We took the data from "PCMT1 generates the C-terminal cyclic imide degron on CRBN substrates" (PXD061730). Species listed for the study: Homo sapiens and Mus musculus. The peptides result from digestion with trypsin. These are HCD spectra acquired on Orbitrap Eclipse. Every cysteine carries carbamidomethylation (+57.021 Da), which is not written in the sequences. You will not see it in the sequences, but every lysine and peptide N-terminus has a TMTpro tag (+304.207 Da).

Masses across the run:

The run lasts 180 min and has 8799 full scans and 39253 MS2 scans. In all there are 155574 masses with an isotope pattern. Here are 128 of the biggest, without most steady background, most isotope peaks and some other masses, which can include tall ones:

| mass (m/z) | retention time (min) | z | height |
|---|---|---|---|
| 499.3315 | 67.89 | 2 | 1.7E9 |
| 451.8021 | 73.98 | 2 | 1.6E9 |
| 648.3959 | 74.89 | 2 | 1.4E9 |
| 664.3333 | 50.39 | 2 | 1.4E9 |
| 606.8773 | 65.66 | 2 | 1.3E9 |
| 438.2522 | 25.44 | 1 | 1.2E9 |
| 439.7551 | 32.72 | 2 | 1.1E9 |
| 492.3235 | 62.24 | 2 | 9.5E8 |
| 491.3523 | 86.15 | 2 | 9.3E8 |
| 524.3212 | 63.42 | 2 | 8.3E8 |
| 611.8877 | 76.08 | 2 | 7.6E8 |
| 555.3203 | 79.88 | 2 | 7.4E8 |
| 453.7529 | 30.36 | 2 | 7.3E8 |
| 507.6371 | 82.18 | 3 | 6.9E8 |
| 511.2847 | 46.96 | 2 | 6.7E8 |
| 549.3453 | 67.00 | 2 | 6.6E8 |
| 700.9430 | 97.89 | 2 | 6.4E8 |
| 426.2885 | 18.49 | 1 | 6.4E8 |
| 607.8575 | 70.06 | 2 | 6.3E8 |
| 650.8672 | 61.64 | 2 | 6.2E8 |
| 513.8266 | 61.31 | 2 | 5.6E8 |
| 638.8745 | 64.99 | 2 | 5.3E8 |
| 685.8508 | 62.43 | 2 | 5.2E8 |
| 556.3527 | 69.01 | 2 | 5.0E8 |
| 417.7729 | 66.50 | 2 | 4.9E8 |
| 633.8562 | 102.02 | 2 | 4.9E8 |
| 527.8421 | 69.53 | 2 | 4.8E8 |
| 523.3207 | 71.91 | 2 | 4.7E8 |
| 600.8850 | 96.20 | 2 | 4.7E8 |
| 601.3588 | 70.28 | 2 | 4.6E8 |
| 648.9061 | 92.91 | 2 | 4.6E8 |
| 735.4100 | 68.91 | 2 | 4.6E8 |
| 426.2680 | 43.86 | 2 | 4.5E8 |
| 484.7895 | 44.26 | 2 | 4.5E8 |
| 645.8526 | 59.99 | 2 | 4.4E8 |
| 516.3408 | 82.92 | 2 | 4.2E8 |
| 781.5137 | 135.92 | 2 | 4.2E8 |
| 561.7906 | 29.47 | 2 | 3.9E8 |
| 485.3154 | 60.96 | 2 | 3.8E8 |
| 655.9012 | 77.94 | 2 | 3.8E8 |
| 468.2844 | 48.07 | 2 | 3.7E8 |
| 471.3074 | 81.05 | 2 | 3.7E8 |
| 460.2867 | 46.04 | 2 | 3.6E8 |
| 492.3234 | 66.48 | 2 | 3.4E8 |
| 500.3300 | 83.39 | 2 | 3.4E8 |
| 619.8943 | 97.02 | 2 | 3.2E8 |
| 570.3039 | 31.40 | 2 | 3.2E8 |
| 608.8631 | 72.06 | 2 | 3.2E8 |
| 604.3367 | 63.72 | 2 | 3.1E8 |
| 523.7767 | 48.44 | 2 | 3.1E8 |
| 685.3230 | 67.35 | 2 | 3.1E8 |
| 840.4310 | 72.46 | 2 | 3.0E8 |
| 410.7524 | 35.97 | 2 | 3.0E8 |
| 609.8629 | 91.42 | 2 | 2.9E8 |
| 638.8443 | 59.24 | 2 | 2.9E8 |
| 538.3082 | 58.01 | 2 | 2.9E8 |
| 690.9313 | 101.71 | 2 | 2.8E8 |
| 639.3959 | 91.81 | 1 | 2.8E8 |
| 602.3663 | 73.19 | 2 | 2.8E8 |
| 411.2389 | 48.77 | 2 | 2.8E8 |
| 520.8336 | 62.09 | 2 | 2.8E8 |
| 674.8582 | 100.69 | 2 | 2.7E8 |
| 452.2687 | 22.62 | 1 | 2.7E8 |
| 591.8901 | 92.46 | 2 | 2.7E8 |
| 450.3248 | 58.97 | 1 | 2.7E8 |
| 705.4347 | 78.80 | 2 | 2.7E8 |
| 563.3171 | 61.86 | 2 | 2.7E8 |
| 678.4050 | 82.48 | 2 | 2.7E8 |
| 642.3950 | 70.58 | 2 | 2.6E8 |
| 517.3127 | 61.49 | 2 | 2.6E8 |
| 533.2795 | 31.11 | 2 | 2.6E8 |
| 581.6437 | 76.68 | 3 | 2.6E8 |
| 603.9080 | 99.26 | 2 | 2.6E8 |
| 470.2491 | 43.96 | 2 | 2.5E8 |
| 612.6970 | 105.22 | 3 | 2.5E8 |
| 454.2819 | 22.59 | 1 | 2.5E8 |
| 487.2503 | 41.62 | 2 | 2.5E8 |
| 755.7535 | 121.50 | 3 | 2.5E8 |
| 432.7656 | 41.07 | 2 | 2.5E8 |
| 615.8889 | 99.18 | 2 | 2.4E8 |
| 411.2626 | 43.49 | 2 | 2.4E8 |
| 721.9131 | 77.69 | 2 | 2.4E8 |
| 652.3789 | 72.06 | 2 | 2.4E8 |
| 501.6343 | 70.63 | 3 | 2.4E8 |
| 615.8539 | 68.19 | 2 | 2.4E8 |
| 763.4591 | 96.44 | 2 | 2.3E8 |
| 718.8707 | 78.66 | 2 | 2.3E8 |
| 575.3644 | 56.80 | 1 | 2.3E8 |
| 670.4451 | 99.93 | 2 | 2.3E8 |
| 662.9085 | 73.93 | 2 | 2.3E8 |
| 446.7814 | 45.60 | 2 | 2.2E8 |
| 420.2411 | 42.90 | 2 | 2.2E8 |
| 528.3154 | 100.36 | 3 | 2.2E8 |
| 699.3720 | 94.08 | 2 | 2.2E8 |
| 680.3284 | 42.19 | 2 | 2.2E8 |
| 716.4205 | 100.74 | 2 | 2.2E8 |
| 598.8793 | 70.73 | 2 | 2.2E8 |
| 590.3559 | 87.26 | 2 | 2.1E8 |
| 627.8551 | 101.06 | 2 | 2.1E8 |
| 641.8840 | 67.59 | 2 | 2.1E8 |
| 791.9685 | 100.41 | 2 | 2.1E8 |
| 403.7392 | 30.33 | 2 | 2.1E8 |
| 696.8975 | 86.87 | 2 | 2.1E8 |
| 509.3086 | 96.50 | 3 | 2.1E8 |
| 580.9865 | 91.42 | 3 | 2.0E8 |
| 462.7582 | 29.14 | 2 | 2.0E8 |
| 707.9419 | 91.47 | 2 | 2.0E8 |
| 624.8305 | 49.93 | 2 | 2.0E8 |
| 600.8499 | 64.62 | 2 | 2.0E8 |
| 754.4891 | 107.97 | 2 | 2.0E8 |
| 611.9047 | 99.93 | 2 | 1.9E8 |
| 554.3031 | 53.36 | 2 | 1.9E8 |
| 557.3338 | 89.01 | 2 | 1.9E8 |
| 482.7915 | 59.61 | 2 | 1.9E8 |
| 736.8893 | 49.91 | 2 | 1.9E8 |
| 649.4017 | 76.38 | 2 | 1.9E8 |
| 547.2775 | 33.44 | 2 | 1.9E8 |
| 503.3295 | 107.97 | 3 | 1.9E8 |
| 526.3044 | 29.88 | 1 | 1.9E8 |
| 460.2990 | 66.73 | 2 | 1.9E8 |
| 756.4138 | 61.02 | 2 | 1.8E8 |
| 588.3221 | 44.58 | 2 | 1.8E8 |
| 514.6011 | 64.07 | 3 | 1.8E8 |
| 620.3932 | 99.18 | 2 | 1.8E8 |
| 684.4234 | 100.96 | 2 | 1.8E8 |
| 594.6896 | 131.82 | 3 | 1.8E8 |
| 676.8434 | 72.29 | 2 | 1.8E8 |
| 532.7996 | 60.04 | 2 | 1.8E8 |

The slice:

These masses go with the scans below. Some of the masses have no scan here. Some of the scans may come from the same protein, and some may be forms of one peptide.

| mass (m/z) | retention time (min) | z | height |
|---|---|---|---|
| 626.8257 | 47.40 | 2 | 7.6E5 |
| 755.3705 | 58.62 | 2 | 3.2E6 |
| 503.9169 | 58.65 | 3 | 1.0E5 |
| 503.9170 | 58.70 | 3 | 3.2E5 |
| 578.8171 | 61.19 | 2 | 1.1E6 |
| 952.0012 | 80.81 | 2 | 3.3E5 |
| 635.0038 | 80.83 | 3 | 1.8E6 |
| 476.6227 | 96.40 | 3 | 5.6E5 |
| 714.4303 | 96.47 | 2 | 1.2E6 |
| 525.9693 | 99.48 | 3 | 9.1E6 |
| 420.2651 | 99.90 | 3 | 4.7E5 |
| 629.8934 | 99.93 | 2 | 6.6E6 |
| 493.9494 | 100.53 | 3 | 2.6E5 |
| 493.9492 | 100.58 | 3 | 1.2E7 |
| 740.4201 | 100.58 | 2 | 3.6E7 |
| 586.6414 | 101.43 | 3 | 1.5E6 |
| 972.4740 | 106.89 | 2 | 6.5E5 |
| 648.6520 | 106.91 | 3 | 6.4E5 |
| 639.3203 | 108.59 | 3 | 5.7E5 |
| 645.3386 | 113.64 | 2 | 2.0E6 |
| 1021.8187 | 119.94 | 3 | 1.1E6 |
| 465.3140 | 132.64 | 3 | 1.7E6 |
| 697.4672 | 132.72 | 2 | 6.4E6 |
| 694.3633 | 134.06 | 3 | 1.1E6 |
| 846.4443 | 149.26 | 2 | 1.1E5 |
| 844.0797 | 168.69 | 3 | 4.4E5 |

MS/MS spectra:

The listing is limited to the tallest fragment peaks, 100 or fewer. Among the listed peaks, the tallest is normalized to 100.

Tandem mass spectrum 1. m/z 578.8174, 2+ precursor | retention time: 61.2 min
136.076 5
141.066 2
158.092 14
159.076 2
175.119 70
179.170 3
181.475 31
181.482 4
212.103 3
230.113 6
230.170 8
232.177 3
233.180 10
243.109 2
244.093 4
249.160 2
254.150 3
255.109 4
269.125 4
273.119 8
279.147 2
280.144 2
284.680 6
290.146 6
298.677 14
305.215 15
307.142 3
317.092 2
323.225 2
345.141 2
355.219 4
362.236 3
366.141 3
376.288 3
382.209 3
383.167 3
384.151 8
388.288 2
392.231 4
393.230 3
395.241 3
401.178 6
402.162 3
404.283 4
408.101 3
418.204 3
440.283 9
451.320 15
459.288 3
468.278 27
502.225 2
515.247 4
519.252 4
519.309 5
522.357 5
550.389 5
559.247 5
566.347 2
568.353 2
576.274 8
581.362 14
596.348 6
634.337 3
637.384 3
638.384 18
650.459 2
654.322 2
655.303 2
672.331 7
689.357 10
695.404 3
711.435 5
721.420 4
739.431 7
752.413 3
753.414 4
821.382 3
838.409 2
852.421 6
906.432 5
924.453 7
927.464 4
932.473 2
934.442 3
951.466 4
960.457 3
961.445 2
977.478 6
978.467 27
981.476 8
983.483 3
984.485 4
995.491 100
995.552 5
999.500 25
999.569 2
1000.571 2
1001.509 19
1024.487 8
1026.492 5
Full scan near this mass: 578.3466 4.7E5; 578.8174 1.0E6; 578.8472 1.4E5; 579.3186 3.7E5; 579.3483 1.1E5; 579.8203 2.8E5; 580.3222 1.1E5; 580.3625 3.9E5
Explained peaks: 175.119 y1; 290.146 y2; 418.204 y3; 519.252 y4; 576.274 y5; 689.357 y6; 468.278 b1; 581.362 b2; 638.384 b3; 739.431 b4; 158.092 y1-NH3; 273.119 y2-NH3; 401.178 y3-NH3; 502.225 y4-NH3; 559.247 y5-NH3; 672.331 y6-NH3; 721.420 b4-H2O; 440.283 a1; 711.435 a4; 345.141 internal TQD; 402.162 internal GTQD; 136.076 imm. Y; 305.215 tag ion
Sequence: YLGTQDR (99%)
Protein: Zinc finger CCCH-type antiviral protein 1 (Zc3hav1, Q3UPF5)

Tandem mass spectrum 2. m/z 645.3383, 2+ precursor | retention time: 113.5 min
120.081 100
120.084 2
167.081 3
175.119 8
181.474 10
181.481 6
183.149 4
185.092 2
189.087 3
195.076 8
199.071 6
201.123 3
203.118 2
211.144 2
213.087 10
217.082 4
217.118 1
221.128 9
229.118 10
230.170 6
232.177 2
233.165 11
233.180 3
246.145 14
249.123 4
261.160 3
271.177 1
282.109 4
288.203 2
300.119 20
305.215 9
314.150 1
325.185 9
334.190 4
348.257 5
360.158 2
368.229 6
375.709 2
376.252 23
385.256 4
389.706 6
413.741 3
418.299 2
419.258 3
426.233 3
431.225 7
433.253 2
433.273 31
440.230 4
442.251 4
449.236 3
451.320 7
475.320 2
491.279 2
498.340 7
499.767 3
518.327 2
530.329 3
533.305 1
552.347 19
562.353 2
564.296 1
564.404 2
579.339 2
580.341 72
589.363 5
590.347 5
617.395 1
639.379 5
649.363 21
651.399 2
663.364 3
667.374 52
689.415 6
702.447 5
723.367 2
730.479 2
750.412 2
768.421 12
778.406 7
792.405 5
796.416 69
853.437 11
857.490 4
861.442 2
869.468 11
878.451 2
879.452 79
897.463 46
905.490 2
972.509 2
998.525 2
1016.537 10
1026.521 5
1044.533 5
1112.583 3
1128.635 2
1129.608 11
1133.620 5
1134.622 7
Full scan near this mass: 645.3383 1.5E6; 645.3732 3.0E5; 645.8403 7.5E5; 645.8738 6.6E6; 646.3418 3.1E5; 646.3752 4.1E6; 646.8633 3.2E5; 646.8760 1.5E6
Explained peaks: 246.145 y2; 376.252 b1; 433.273 b2; 580.341 b3; 667.374 b4; 796.416 b5; 897.463 b6; 1044.533 b7; 229.118 y2-NH3; 649.363 b4-H2O; 778.406 b5-H2O; 879.452 b6-H2O; 1026.521 b7-H2O; 348.257 a1; 552.347 a3; 639.379 a4; 768.421 a5; 869.468 a6; 1016.537 a7; 189.087 internal SE-CO; 199.071 internal SE-H2O; 217.082 internal SE; 221.128 internal TF-CO; 233.165 internal FL-CO; 249.123 internal TF; 261.160 internal FL; 120.081 imm. F; 305.215 tag ion
Sequence: AGFSETFLN (99%)
Protein: Prenylcysteine oxidase 1 (Pcyox1, Q9CQF9)

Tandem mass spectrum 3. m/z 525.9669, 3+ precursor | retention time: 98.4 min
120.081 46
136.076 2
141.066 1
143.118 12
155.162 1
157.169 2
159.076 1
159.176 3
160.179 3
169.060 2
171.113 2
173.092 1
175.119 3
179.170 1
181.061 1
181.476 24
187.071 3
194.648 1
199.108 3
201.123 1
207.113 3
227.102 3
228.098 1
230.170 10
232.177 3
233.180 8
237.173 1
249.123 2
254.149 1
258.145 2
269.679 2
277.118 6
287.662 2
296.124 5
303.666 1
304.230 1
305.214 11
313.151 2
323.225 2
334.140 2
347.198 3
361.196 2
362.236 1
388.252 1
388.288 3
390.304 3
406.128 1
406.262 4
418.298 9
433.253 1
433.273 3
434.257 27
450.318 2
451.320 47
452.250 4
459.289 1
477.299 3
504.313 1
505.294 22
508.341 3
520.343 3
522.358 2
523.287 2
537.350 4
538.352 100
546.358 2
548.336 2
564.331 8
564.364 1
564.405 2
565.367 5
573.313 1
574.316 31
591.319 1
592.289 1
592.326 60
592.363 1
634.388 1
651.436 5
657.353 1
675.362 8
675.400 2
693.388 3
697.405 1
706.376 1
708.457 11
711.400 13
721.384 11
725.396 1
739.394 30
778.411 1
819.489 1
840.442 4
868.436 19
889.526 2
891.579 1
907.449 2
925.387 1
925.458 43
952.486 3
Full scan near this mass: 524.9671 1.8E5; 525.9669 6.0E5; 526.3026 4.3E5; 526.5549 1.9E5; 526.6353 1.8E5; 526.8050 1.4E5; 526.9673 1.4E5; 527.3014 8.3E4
Explained peaks: 451.320 y1; 538.352 y2; 269.679 y2++; 651.436 y3; 708.457 y4; 434.257 b1; 505.294 b2; 592.326 b3; 739.394 b4; 868.436 b5; 925.458 b6; 520.343 y2-H2O; 819.489 y5-H2O; 574.316 b3-H2O; 721.384 b4-H2O; 907.449 b6-H2O; 406.262 a1; 477.299 a2; 564.331 a3; 711.400 a4; 840.442 a5; 141.066 internal AS-H2O; 143.118 internal GI-CO; 159.076 internal AS; 169.060 internal EG-H2O; 171.113 internal GI; 187.071 internal EG; 201.123 internal IS; 249.123 internal FE-CO; 258.145 internal GIS; 277.118 internal FE; 334.140 internal FEG; 120.081 imm. F; 305.214 tag ion
Sequence: EASFEGISK (99%)
Protein: Xaa-Pro dipeptidase (Pepd, Q11136)

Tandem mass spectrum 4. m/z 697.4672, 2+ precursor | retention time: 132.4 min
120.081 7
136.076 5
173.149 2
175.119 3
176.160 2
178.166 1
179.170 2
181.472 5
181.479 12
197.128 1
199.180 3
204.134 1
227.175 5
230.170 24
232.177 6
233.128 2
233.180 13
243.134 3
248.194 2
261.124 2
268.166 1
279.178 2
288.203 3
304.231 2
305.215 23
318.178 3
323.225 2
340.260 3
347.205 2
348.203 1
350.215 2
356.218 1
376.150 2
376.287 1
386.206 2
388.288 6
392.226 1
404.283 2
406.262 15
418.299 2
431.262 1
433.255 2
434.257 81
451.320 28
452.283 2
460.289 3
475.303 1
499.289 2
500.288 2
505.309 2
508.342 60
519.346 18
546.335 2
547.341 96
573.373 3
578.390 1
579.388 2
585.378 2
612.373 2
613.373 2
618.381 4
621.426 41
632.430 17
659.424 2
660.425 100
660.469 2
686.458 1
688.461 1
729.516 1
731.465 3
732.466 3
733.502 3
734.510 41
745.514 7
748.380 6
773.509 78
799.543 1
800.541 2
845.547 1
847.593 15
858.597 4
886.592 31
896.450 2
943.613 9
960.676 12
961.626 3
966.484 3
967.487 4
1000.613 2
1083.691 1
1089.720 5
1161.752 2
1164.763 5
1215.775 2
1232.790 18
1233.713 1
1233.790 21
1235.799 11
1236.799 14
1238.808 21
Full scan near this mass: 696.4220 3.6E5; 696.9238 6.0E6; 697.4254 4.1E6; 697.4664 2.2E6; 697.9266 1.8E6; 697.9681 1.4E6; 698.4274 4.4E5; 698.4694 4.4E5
Explained peaks: 451.320 y1; 508.342 y2; 621.426 y3; 734.510 y4; 847.593 y5; 960.676 y6; 434.257 b1; 547.341 b2; 660.425 b3; 773.509 b4; 886.592 b5; 943.613 b6; 406.262 a1; 519.346 a2; 632.430 a3; 745.514 a4; 858.597 a5; 688.461 precursor-H2O++; 199.180 internal LI-CO; 227.175 internal LI; 340.260 internal LIL; 305.215 tag ion
Sequence: ELILLGK (99%)
Protein: Transcription factor A, mitochondrial (Tfam, P40630)

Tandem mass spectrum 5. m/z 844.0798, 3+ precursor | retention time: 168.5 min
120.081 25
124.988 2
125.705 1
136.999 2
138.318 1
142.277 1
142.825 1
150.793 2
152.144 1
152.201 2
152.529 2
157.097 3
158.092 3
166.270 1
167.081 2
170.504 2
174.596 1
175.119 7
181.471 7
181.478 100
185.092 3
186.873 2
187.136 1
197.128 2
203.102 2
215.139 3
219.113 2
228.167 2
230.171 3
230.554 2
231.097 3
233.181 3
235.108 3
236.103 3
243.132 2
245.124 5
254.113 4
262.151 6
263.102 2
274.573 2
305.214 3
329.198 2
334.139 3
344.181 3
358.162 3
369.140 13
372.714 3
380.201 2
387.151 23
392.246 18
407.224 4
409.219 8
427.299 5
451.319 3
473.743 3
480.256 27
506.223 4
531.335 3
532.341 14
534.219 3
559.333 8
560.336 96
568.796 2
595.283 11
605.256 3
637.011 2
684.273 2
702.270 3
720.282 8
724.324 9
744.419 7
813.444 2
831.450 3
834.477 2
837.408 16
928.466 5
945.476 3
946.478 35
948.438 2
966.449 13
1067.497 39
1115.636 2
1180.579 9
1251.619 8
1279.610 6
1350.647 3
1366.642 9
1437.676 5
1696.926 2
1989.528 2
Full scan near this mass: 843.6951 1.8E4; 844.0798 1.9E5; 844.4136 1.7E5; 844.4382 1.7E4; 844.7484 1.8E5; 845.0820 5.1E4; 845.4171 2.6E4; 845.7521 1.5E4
Explained peaks: 175.119 y1; 262.151 y2; 409.219 y3; 480.256 y4; 595.283 y5; 724.324 y6; 837.408 y7; 966.449 y8; 1067.497 y9; 1180.579 y10; 1251.619 y11; 1366.642 y12; 1437.676 y13; 392.246 b1; 560.336 b3; 744.419 b5; 831.450 b6; 946.478 b7; 1279.610 b10; 1350.647 b11; 158.092 y1-NH3; 245.124 y2-NH3; 948.438 y8-H2O; 813.444 b6-H2O; 928.466 b7-H2O; 532.341 a3; 157.097 internal PS-CO; 167.081 internal PS-H2O; 185.092 internal PS; 197.128 internal IT-H2O; 203.102 internal TE-CO; 215.139 internal IT; 219.113 internal FA; 231.097 internal TE; 235.108 internal FS; 243.132 internal EL; 263.102 internal DF; 334.139 internal DFA; 344.181 internal ITE; 358.162 internal LED; 387.151 internal PSSD; 534.219 internal PSSDF; 605.256 internal PSSDFA; 120.081 imm. F; 305.214 tag ion
Sequence: SPAPSSDFADAITELEDAFSR (99%)
Protein: IQ motif and SEC7 domain-containing protein 1 (Iqsec1, Q8R0S2)

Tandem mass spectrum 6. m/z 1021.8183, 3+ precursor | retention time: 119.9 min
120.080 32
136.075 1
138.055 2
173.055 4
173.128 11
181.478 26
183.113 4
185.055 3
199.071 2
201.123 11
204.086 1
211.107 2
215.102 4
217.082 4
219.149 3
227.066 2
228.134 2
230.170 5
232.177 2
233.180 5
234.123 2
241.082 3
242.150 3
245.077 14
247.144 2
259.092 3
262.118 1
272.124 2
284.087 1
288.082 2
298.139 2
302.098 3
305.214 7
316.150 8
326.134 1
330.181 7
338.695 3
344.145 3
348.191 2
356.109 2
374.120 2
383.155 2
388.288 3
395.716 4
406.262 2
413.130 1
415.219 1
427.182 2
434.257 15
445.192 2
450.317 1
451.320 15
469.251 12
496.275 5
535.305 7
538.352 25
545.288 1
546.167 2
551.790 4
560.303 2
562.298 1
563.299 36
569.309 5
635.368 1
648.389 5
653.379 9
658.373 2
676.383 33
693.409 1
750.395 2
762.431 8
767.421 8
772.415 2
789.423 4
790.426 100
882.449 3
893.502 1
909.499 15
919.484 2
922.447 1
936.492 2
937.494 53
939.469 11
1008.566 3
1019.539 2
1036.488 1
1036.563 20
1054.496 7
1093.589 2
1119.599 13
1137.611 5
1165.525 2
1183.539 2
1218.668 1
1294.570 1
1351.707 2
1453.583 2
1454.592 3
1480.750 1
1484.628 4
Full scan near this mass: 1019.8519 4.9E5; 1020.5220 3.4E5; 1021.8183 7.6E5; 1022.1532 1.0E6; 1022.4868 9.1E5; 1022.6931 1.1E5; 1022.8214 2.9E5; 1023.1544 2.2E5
Explained peaks: 451.320 y1; 538.352 y2; 653.379 y3; 767.421 y4; 882.449 y5; 939.469 y6; 1054.496 y7; 1183.539 y8; 1484.628 y11; 434.257 b1; 563.299 b2; 676.383 b3; 790.426 b4; 937.494 b5; 1036.563 b6; 1137.611 b7; 1351.707 b9; 1480.750 b10; 635.368 y3-H2O; 750.395 y4-NH3; 922.447 y6-NH3; 1036.488 y7-H2O; 1165.525 y8-H2O; 1294.570 y9-H2O; 545.288 b2-H2O; 658.373 b3-H2O; 772.415 b4-H2O; 919.484 b5-H2O; 1019.539 b6-NH3; 1119.599 b7-H2O; 1218.668 b8-H2O; 406.262 a1; 535.305 a2; 648.389 a3; 762.431 a4; 909.499 a5; 1008.566 a6; 173.055 internal GD; 173.128 internal VT-CO; 183.113 internal VT-H2O; 201.123 internal VT; 215.102 internal VD; 217.082 internal DE-CO; 219.149 internal FV-CO; 227.066 internal DE-H2O; 228.134 internal LN; 234.123 internal NF-CO; 241.082 internal EE-H2O; 245.077 internal DE; 247.144 internal FV; 259.092 internal EE; 262.118 internal NF; 272.124 internal VGD; 284.087 internal GDE-H2O; 288.082 internal DGD; 298.139 internal TVD-H2O; 302.098 internal GDE; 316.150 internal TVD; 326.134 internal VDE-H2O; 330.181 internal FVT-H2O; 344.145 internal VDE; 348.191 internal FVT; 356.109 internal DEE-H2O; 374.120 internal DEE; 415.219 internal VTVD; 445.192 internal TVDE; 120.080 imm. F; 305.214 tag ion
Sequence: EELNFVTVDEVGDEEDGDNDSK (99%)
Protein: Zinc finger protein 638 (Znf638, Q61464)

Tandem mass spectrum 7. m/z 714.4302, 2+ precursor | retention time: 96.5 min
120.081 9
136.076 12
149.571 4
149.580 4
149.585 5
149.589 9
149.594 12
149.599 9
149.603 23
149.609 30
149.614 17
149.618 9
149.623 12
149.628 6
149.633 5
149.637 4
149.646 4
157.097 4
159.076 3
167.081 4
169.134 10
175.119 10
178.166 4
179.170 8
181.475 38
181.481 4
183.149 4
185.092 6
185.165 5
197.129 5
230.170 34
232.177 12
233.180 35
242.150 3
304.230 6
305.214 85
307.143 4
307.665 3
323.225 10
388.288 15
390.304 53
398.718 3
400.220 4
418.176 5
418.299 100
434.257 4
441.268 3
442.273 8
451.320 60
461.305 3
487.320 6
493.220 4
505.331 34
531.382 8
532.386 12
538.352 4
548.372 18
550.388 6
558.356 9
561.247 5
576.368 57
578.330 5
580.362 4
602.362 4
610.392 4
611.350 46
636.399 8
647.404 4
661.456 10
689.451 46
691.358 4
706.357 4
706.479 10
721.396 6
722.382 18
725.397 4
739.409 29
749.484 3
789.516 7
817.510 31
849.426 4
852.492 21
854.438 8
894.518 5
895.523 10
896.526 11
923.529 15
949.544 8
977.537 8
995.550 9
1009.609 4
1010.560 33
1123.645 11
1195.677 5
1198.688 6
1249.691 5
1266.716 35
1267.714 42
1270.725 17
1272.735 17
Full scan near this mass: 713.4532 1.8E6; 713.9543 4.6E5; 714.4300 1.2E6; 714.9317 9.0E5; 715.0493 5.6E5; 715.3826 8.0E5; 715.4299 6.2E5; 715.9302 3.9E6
Explained peaks: 451.320 y1; 611.350 y2; 739.409 y3; 852.492 y4; 923.529 y5; 1010.560 y6; 418.299 b1; 505.331 b2; 576.368 b3; 689.451 b4; 817.510 b5; 977.537 b6; 721.396 y3-H2O; 722.382 y3-NH3; 487.320 b2-H2O; 558.356 b3-H2O; 390.304 a1; 548.372 a3; 661.456 a4; 789.516 a5; 949.544 a6; 159.076 internal SA; 242.150 internal LQ; 400.220 internal SALQ; 305.214 tag ion
Sequence: ISALQCK (99%)
Protein: Zinc finger protein 638 (Znf638, Q61464)

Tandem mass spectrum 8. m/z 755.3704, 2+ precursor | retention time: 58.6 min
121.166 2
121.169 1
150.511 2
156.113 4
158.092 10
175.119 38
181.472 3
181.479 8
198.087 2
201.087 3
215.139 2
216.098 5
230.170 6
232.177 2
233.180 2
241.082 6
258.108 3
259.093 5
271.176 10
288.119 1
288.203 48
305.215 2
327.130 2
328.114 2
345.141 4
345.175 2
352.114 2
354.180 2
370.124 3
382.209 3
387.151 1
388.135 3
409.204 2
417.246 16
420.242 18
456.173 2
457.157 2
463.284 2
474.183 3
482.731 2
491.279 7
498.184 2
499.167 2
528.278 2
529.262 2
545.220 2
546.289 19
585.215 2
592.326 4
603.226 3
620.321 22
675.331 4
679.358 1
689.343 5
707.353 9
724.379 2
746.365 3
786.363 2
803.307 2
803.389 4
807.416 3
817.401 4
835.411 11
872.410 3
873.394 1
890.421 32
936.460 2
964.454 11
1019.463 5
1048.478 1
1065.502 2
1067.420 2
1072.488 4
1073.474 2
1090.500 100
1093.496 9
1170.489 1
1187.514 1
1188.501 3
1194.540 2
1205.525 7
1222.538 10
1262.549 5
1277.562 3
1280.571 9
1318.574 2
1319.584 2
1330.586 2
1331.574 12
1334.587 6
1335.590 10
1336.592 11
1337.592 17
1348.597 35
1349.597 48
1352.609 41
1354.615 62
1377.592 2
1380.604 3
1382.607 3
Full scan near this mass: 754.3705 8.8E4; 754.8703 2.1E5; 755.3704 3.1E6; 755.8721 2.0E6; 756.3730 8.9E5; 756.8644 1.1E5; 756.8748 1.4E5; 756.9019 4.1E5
Explained peaks: 175.119 y1; 288.203 y2; 417.246 y3; 546.289 y4; 675.331 y5; 803.389 y6; 890.421 y7; 1019.463 y8; 1090.500 y9; 420.242 b1; 491.279 b2; 620.321 b3; 707.353 b4; 835.411 b5; 964.454 b6; 1093.496 b7; 1222.538 b8; 158.092 y1-NH3; 271.176 y2-NH3; 528.278 y4-H2O; 529.262 y4-NH3; 786.363 y6-NH3; 872.410 y7-H2O; 873.394 y7-NH3; 1072.488 y9-H2O; 1073.474 y9-NH3; 689.343 b4-H2O; 817.401 b5-H2O; 463.284 a2; 592.326 a3; 679.358 a4; 807.416 a5; 936.460 a6; 1065.502 a7; 1194.540 a8; 746.365 precursor-H2O++; 198.087 internal SQ-H2O; 201.087 internal AE; 216.098 internal SQ; 241.082 internal EE-H2O; 258.108 internal QE; 259.093 internal EE; 288.119 internal AES; 327.130 internal ESQ-H2O; 345.141 internal ESQ; 370.124 internal EEE-H2O; 387.151 internal QEE; 388.135 internal EEE; 474.183 internal ESQE; 305.215 tag ion
Sequence: DAESQEEELR (99%)
Protein: Capping protein-inhibiting regulator of actin dynamics (Cracd, Q5PR69)

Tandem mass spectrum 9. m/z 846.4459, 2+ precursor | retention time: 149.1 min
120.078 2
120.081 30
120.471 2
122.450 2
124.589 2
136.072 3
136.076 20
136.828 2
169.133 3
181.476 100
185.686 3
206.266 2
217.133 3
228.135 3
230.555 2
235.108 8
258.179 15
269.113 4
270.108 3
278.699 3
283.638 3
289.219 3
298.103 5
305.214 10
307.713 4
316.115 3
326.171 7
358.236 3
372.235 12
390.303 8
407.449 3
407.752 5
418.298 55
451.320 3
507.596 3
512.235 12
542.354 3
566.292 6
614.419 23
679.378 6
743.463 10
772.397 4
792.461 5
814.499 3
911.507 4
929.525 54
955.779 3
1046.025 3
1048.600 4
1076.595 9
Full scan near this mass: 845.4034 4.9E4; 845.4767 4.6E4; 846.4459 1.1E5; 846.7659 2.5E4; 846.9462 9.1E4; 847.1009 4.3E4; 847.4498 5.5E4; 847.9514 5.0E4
Explained peaks: 269.113 y2; 418.298 b1; 614.419 b3; 743.463 b4; 814.499 b5; 929.525 b6; 1076.595 b7; 911.507 b6-H2O; 390.303 a1; 1048.600 a7; 235.108 internal YA; 298.103 internal EAD-H2O; 316.115 internal EAD; 326.171 internal PVE; 512.235 internal PVEAD; 120.081 imm. F; 136.076 imm. Y; 305.214 tag ion
Sequence: IPVEADFLYAYS (99%)
Protein: Caspase-3 (Casp3, P70677)

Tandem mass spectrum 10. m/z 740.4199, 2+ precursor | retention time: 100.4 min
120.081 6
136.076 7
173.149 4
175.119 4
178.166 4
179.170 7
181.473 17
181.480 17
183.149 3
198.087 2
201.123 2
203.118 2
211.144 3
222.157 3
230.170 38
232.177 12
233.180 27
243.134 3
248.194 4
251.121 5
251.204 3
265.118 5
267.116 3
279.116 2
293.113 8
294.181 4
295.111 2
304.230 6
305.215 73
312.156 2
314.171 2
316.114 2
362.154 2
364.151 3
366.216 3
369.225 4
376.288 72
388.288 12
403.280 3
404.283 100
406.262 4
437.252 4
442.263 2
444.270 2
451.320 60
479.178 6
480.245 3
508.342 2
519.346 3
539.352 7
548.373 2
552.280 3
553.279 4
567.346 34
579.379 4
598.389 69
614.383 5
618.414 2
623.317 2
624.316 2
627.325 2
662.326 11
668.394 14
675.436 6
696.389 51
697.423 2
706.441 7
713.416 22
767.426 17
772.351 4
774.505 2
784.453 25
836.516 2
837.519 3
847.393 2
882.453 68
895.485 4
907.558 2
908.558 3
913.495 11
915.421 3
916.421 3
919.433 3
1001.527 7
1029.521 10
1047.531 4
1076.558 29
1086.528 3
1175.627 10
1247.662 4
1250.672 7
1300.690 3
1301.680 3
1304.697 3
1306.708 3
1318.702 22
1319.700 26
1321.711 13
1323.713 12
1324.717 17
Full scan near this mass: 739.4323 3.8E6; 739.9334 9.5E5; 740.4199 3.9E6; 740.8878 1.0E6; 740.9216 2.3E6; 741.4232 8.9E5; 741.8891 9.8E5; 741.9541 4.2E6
Explained peaks: 451.320 y1; 598.389 y2; 713.416 y3; 784.453 y4; 913.495 y5; 1076.558 y6; 404.283 b1; 567.346 b2; 696.389 b3; 767.426 b4; 882.453 b5; 1029.521 b6; 895.485 y5-H2O; 376.288 a1; 539.352 a2; 668.394 a3; 1001.527 a6; 265.118 internal YE-CO; 293.113 internal YE; 316.114 internal EAD; 364.151 internal YEA; 479.178 internal YEAD; 120.081 imm. F; 136.076 imm. Y; 305.215 tag ion
Sequence: VYEADFK (99%)
Protein: Transcription factor A, mitochondrial (Tfam, P40630)

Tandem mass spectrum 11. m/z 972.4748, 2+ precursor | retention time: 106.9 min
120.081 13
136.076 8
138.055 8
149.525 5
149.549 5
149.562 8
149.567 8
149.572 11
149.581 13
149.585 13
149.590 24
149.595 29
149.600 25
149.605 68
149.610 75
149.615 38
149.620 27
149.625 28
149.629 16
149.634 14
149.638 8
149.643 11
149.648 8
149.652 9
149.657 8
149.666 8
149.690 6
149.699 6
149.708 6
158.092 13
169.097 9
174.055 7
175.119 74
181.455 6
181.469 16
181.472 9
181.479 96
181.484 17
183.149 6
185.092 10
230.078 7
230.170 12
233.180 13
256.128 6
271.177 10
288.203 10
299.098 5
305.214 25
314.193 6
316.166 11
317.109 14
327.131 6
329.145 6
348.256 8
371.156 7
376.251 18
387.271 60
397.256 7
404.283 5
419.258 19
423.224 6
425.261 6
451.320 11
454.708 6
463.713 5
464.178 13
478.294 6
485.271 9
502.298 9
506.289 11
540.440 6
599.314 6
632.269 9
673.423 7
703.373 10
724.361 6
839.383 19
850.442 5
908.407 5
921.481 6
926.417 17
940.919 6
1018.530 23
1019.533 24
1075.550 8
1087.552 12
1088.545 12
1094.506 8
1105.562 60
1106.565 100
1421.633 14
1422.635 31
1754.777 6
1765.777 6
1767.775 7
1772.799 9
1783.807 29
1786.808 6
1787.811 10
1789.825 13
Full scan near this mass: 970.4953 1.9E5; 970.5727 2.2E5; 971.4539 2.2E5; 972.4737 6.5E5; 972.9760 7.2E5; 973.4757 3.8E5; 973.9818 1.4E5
Explained peaks: 175.119 y1; 288.203 y2; 387.271 y3; 502.298 y4; 703.373 y6; 850.442 y7; 921.481 y8; 1018.530 y9; 1105.562 y10; 419.258 b1; 506.289 b2; 724.361 b3; 839.383 b4; 926.417 b5; 1094.506 b7; 158.092 y1-NH3; 271.177 y2-NH3; 485.271 y4-NH3; 599.314 y5-NH3; 1087.552 y10-H2O; 1088.545 y10-NH3; 1421.633 y12-NH3; 908.407 b5-H2O; 478.294 a2; 256.128 internal SPA; 299.098 internal SND-H2O; 316.166 internal PAF; 317.109 internal SND; 329.145 internal NDV; 371.156 internal DSPA; 464.178 internal FSND; 632.269 internal PAFSND; 120.081 imm. F; 305.214 tag ion; 1019.533 y9 iso1
Sequence: NSW[+31.9898]DSPAFSNDVIR (90%)
Protein: IQ motif and SEC7 domain-containing protein 1 (Iqsec1, Q8R0S2)

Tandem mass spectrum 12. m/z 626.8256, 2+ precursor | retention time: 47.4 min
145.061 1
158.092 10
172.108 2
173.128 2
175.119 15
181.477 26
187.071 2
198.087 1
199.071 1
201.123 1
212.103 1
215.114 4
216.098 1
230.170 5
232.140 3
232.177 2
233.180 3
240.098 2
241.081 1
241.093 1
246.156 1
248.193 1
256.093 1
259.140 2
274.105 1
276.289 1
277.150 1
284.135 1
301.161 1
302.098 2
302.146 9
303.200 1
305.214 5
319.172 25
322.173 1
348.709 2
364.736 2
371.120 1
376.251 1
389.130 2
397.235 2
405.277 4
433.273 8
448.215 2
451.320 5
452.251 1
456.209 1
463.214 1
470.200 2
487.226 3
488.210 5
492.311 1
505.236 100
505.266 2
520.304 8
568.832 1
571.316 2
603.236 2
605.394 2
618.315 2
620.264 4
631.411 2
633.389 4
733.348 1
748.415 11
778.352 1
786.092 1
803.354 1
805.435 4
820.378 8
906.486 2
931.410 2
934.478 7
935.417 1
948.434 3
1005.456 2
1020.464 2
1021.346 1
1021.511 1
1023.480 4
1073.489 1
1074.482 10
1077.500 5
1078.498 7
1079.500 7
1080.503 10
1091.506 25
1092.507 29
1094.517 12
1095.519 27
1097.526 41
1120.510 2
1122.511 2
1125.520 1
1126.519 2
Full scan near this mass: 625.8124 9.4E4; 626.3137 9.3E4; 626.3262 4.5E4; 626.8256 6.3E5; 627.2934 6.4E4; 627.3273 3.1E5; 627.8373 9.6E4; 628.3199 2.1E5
Explained peaks: 175.119 y1; 232.140 y2; 319.172 y3; 448.215 y4; 505.236 y5; 620.264 y6; 733.348 y7; 820.378 y8; 433.273 b1; 520.304 b2; 633.389 b3; 748.415 b4; 805.435 b5; 934.478 b6; 1021.511 b7; 158.092 y1-NH3; 215.114 y2-NH3; 301.161 y3-H2O; 302.146 y3-NH3; 216.098 y4-NH3++; 487.226 y5-H2O; 488.210 y5-NH3; 603.236 y6-NH3; 803.354 y8-NH3; 405.277 a1; 492.311 a2; 605.394 a3; 906.486 a6; 618.315 precursor-NH3++; 145.061 internal SG; 173.128 internal SL-CO; 187.071 internal GE; 201.123 internal SL; 256.093 internal GES-H2O; 274.105 internal GES; 302.098 internal DGE; 389.130 internal DGES; 305.214 tag ion
Sequence: QSLDGESGR (99%)
Protein: Capping protein-inhibiting regulator of actin dynamics (Cracd, Q5PR69)

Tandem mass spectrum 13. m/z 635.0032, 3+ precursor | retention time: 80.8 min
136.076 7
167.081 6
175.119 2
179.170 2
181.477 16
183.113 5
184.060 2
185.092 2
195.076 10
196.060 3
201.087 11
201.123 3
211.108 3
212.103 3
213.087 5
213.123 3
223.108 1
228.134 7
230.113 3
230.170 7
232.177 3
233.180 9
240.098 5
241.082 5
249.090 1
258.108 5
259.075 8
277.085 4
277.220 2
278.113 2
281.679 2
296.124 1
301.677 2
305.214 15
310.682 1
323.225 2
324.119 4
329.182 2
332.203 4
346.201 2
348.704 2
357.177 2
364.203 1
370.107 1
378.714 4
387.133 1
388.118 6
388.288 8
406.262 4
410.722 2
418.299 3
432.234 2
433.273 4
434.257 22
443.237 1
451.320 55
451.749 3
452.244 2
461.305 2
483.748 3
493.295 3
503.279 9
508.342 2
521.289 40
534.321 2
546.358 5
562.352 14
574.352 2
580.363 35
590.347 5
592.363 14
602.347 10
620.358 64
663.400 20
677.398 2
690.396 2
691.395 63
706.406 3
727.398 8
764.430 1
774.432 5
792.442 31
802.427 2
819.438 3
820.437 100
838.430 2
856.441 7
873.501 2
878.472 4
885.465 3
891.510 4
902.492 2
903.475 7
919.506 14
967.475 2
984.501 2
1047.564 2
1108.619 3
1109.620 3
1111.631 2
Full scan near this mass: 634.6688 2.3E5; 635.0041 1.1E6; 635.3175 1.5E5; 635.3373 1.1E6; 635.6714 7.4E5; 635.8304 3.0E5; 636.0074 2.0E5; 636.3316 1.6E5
Explained peaks: 451.320 y1; 580.363 y2; 727.398 y3; 364.203 y3++; 856.441 y4; 984.501 y5; 434.257 b1; 521.289 b2; 620.358 b3; 691.395 b4; 820.437 b5; 919.506 b6; 1047.564 b7; 562.352 y2-H2O; 281.679 y2-H2O++; 332.203 y3-CH4SO++; 838.430 y4-H2O; 967.475 y5-NH3; 483.748 y5-H2O++; 503.279 b2-H2O; 602.347 b3-H2O; 802.427 b5-H2O; 406.262 a1; 493.295 a2; 592.363 a3; 663.400 a4; 792.442 a5; 891.510 a6; 201.087 internal AE; 228.134 internal VQ; 230.113 internal QE-CO; 240.098 internal QE-H2O; 249.090 internal EM[+15.9949]-CO; 258.108 internal QE; 259.075 internal EM[+15.9949]-H2O; 277.085 internal EM[+15.9949]; 357.177 internal EVQ; 305.214 tag ion
Sequence: ESVAEVQEM[+15.9949]EK (99%)
Protein: IQ motif and SEC7 domain-containing protein 1 (Iqsec1, Q8R0S2)

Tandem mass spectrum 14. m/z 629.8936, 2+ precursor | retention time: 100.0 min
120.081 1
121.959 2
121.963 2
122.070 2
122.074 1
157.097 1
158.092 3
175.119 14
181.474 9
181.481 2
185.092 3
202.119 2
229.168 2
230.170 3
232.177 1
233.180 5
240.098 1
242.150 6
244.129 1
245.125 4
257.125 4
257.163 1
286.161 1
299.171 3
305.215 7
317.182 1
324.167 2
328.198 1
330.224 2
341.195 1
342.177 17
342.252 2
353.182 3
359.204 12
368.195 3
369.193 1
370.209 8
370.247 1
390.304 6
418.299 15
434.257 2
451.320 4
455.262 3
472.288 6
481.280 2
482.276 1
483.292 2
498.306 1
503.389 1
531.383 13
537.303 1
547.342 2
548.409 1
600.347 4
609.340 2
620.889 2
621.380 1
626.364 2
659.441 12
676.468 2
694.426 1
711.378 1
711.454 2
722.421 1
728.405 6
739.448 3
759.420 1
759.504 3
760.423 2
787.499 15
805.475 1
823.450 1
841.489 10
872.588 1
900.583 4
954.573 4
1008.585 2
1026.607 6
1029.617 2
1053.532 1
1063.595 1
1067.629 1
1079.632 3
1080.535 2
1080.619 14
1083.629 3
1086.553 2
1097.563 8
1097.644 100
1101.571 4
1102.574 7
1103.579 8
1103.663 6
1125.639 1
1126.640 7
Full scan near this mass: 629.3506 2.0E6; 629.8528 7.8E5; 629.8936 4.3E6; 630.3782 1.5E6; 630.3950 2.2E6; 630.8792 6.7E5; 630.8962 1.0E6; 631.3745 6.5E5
Explained peaks: 175.119 y1; 359.204 y3; 472.288 y4; 600.347 y5; 728.405 y6; 841.489 y7; 418.299 b1; 531.383 b2; 659.441 b3; 787.499 b4; 900.583 b5; 158.092 y1-NH3; 245.125 y2-NH3; 341.195 y3-H2O; 342.177 y3-NH3; 455.262 y4-NH3; 711.378 y6-NH3; 390.304 a1; 503.389 a2; 759.504 a4; 872.588 a5; 620.889 precursor-H2O++; 621.380 precursor-NH3++; 370.209 internal LQQ; 483.292 internal LQQL; 305.215 tag ion
Sequence: LLQQLPSR (99%)
Protein: Leucine-rich repeat LGI family member 4 (Lgi4, Q8K1S1)

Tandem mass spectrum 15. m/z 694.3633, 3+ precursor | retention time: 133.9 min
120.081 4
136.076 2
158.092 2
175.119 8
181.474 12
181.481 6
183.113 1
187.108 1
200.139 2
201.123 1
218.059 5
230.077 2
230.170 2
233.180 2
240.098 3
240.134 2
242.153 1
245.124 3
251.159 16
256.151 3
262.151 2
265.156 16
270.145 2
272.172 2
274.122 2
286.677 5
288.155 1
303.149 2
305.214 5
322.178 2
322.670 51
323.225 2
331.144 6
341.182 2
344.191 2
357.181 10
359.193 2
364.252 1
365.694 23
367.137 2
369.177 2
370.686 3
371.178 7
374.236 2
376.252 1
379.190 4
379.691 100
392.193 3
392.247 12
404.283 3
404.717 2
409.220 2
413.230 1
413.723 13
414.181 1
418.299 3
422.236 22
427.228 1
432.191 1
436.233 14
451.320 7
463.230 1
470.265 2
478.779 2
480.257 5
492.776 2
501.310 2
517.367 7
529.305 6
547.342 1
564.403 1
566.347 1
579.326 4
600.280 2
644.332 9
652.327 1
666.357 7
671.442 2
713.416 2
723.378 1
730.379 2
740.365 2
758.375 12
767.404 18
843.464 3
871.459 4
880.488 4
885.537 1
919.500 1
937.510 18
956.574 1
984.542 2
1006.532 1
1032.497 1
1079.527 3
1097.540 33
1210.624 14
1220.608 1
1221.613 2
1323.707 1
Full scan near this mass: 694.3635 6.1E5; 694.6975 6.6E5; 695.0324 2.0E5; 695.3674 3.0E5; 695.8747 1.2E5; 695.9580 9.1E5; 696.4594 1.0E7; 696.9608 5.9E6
Explained peaks: 175.119 y1; 262.151 y2; 409.220 y3; 480.257 y4; 579.326 y5; 666.357 y6; 767.404 y7; 880.488 y8; 937.510 y9; 1097.540 y10; 1210.624 y11; 1323.707 y12; 392.247 b1; 529.305 b2; 265.156 b2++; 644.332 b3; 322.670 b3++; 758.375 b4; 379.691 b4++; 871.459 b5; 436.233 b5++; 984.542 b6; 492.776 b6++; 158.092 y1-NH3; 245.124 y2-NH3; 392.193 y3-NH3; 463.230 y4-NH3; 919.500 y9-H2O; 1079.527 y10-H2O; 256.151 b2-H2O++; 740.365 b4-H2O; 370.686 b4-H2O++; 371.178 b4-NH3++; 427.228 b5-H2O++; 364.252 a1; 501.310 a2; 730.379 a4; 843.464 a5; 187.108 internal SV; 218.059 internal CG; 230.077 internal DN; 270.145 internal TSV-H2O; 274.122 internal IC; 288.155 internal TSV; 331.144 internal ICG; 359.193 internal GITS; 367.137 internal HDN; 432.191 internal CGIT; 120.081 imm. F; 305.214 tag ion
Sequence: SHDNIICGITSVAFSR (99%)
Protein: Guanine nucleotide-binding protein G(I)/G(S)/G(T) subunit beta-2 (Gnb2, P62880)

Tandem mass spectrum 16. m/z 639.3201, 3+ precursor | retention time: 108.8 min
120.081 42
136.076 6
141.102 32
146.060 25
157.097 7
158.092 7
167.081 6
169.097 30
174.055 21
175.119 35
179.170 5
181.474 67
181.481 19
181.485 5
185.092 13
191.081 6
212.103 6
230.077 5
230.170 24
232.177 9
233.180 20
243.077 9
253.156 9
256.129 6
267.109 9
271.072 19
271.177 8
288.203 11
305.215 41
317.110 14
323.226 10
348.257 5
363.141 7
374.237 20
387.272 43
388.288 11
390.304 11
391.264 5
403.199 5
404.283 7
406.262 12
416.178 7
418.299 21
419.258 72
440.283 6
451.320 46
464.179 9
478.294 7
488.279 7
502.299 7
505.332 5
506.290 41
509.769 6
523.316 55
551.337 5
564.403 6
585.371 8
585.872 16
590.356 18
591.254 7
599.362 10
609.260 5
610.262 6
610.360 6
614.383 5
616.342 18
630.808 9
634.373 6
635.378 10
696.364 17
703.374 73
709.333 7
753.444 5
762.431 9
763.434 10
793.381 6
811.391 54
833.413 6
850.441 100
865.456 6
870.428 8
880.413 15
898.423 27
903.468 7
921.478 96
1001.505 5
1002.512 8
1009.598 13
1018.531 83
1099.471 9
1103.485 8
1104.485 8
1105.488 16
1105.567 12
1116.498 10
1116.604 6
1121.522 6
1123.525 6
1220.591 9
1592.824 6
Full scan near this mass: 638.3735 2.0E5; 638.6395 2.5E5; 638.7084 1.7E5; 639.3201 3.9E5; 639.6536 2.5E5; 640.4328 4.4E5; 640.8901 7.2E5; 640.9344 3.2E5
Relative to scan 11, the neutral mass is about 28.00 Da lighter. Recurring here: scan 11's y2, y3, y4, y6, y7, y8, y9 and y10. Shifted by that mass: that scan's b3 to 696.364, b4 to 811.391, b5 to 898.423.
Explained peaks: 175.119 y1; 288.203 y2; 387.272 y3; 502.299 y4; 616.342 y5; 703.374 y6; 850.441 y7; 921.478 y8; 1018.531 y9; 509.769 y9++; 1105.567 y10; 1220.591 y11; 419.258 b1; 506.290 b2; 696.364 b3; 811.391 b4; 898.423 b5; 158.092 y1-NH3; 271.177 y2-NH3; 833.413 y7-NH3; 903.468 y8-H2O; 1001.505 y9-NH3; 488.279 b2-H2O; 793.381 b4-H2O; 880.413 b5-H2O; 391.264 a1; 478.294 a2; 870.428 a5; 141.102 internal PA-CO; 157.097 internal SP-CO; 167.081 internal SP-H2O; 169.097 internal PA; 185.092 internal SP; 230.077 internal ND; 256.129 internal SPA; 317.110 internal SND; 403.199 internal SPAF; 416.178 internal SNDV; 464.179 internal FSND; 120.081 imm. F; 305.215 tag ion
Sequence: NSW[+3.9949]DSPAFSNDVIR (90%)
Protein: IQ motif and SEC7 domain-containing protein 1 (Iqsec1, Q8R0S2)

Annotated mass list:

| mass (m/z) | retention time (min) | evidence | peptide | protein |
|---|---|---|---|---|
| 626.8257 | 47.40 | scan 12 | QSLDGESGR | Cracd |
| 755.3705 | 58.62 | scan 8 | DAESQEEELR | Cracd |
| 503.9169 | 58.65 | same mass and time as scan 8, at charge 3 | DAESQEEELR | Cracd |
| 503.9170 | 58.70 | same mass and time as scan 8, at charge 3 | DAESQEEELR | Cracd |
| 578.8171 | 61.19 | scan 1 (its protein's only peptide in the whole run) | YLGTQDR | Zc3hav1 (rests on one peptide) |
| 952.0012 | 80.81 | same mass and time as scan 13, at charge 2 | ESVAEVQEM[+15.9949]EK | Iqsec1 |
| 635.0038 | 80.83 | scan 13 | ESVAEVQEM[+15.9949]EK | Iqsec1 |
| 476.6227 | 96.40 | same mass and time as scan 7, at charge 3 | ISALQCK | Znf638 |
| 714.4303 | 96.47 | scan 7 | ISALQCK | Znf638 |
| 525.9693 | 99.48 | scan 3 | EASFEGISK | Pepd |
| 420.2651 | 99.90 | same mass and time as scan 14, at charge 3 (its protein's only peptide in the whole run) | LLQQLPSR | Lgi4 (rests on one peptide) |
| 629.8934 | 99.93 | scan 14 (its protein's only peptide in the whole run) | LLQQLPSR | Lgi4 (rests on one peptide) |
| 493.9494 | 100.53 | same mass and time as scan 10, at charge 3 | VYEADFK | Tfam |
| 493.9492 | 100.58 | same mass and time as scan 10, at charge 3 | VYEADFK | Tfam |
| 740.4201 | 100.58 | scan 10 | VYEADFK | Tfam |
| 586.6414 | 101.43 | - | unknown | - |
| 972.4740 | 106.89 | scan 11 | NSW[+31.9898]DSPAFSNDVIR | Iqsec1 |
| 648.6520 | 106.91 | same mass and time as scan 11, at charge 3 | NSW[+31.9898]DSPAFSNDVIR | Iqsec1 |
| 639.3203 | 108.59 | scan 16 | NSW[+3.9949]DSPAFSNDVIR | Iqsec1 |
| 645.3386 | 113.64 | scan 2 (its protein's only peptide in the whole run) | AGFSETFLN | Pcyox1 (rests on one peptide) |
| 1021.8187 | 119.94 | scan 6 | EELNFVTVDEVGDEEDGDNDSK | Znf638 |
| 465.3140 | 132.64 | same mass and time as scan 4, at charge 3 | ELILLGK | Tfam |
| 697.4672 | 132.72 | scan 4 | ELILLGK | Tfam |
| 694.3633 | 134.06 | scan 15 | SHDNIICGITSVAFSR | Gnb2 |
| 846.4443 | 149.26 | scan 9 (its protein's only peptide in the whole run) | IPVEADFLYAYS | Casp3 (rests on one peptide) |
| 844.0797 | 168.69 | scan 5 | SPAPSSDFADAITELEDAFSR | Iqsec1 |

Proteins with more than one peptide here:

- Scans 4 and 10: 2 peptides of Transcription factor A, mitochondrial (Tfam, P40630). These scans cover residues 97-103 and 147-153 of its 243 residues.
- Scans 5, 11, 13 and 16: 3 peptides of IQ motif and SEC7 domain-containing protein 1 (Iqsec1, Q8R0S2). These scans cover residues 223-243, 509-522 and 857-867 of its 961 residues.
- Scans 6 and 7: 2 peptides of Zinc finger protein 638 (Znf638, Q61464). These scans cover residues 1468-1474 and 1754-1775 of its 1960 residues.
- Scans 8 and 12: 2 peptides of Capping protein-inhibiting regulator of actin dynamics (Cracd, Q5PR69). These scans cover residues 437-446 and 809-817 of its 1291 residues.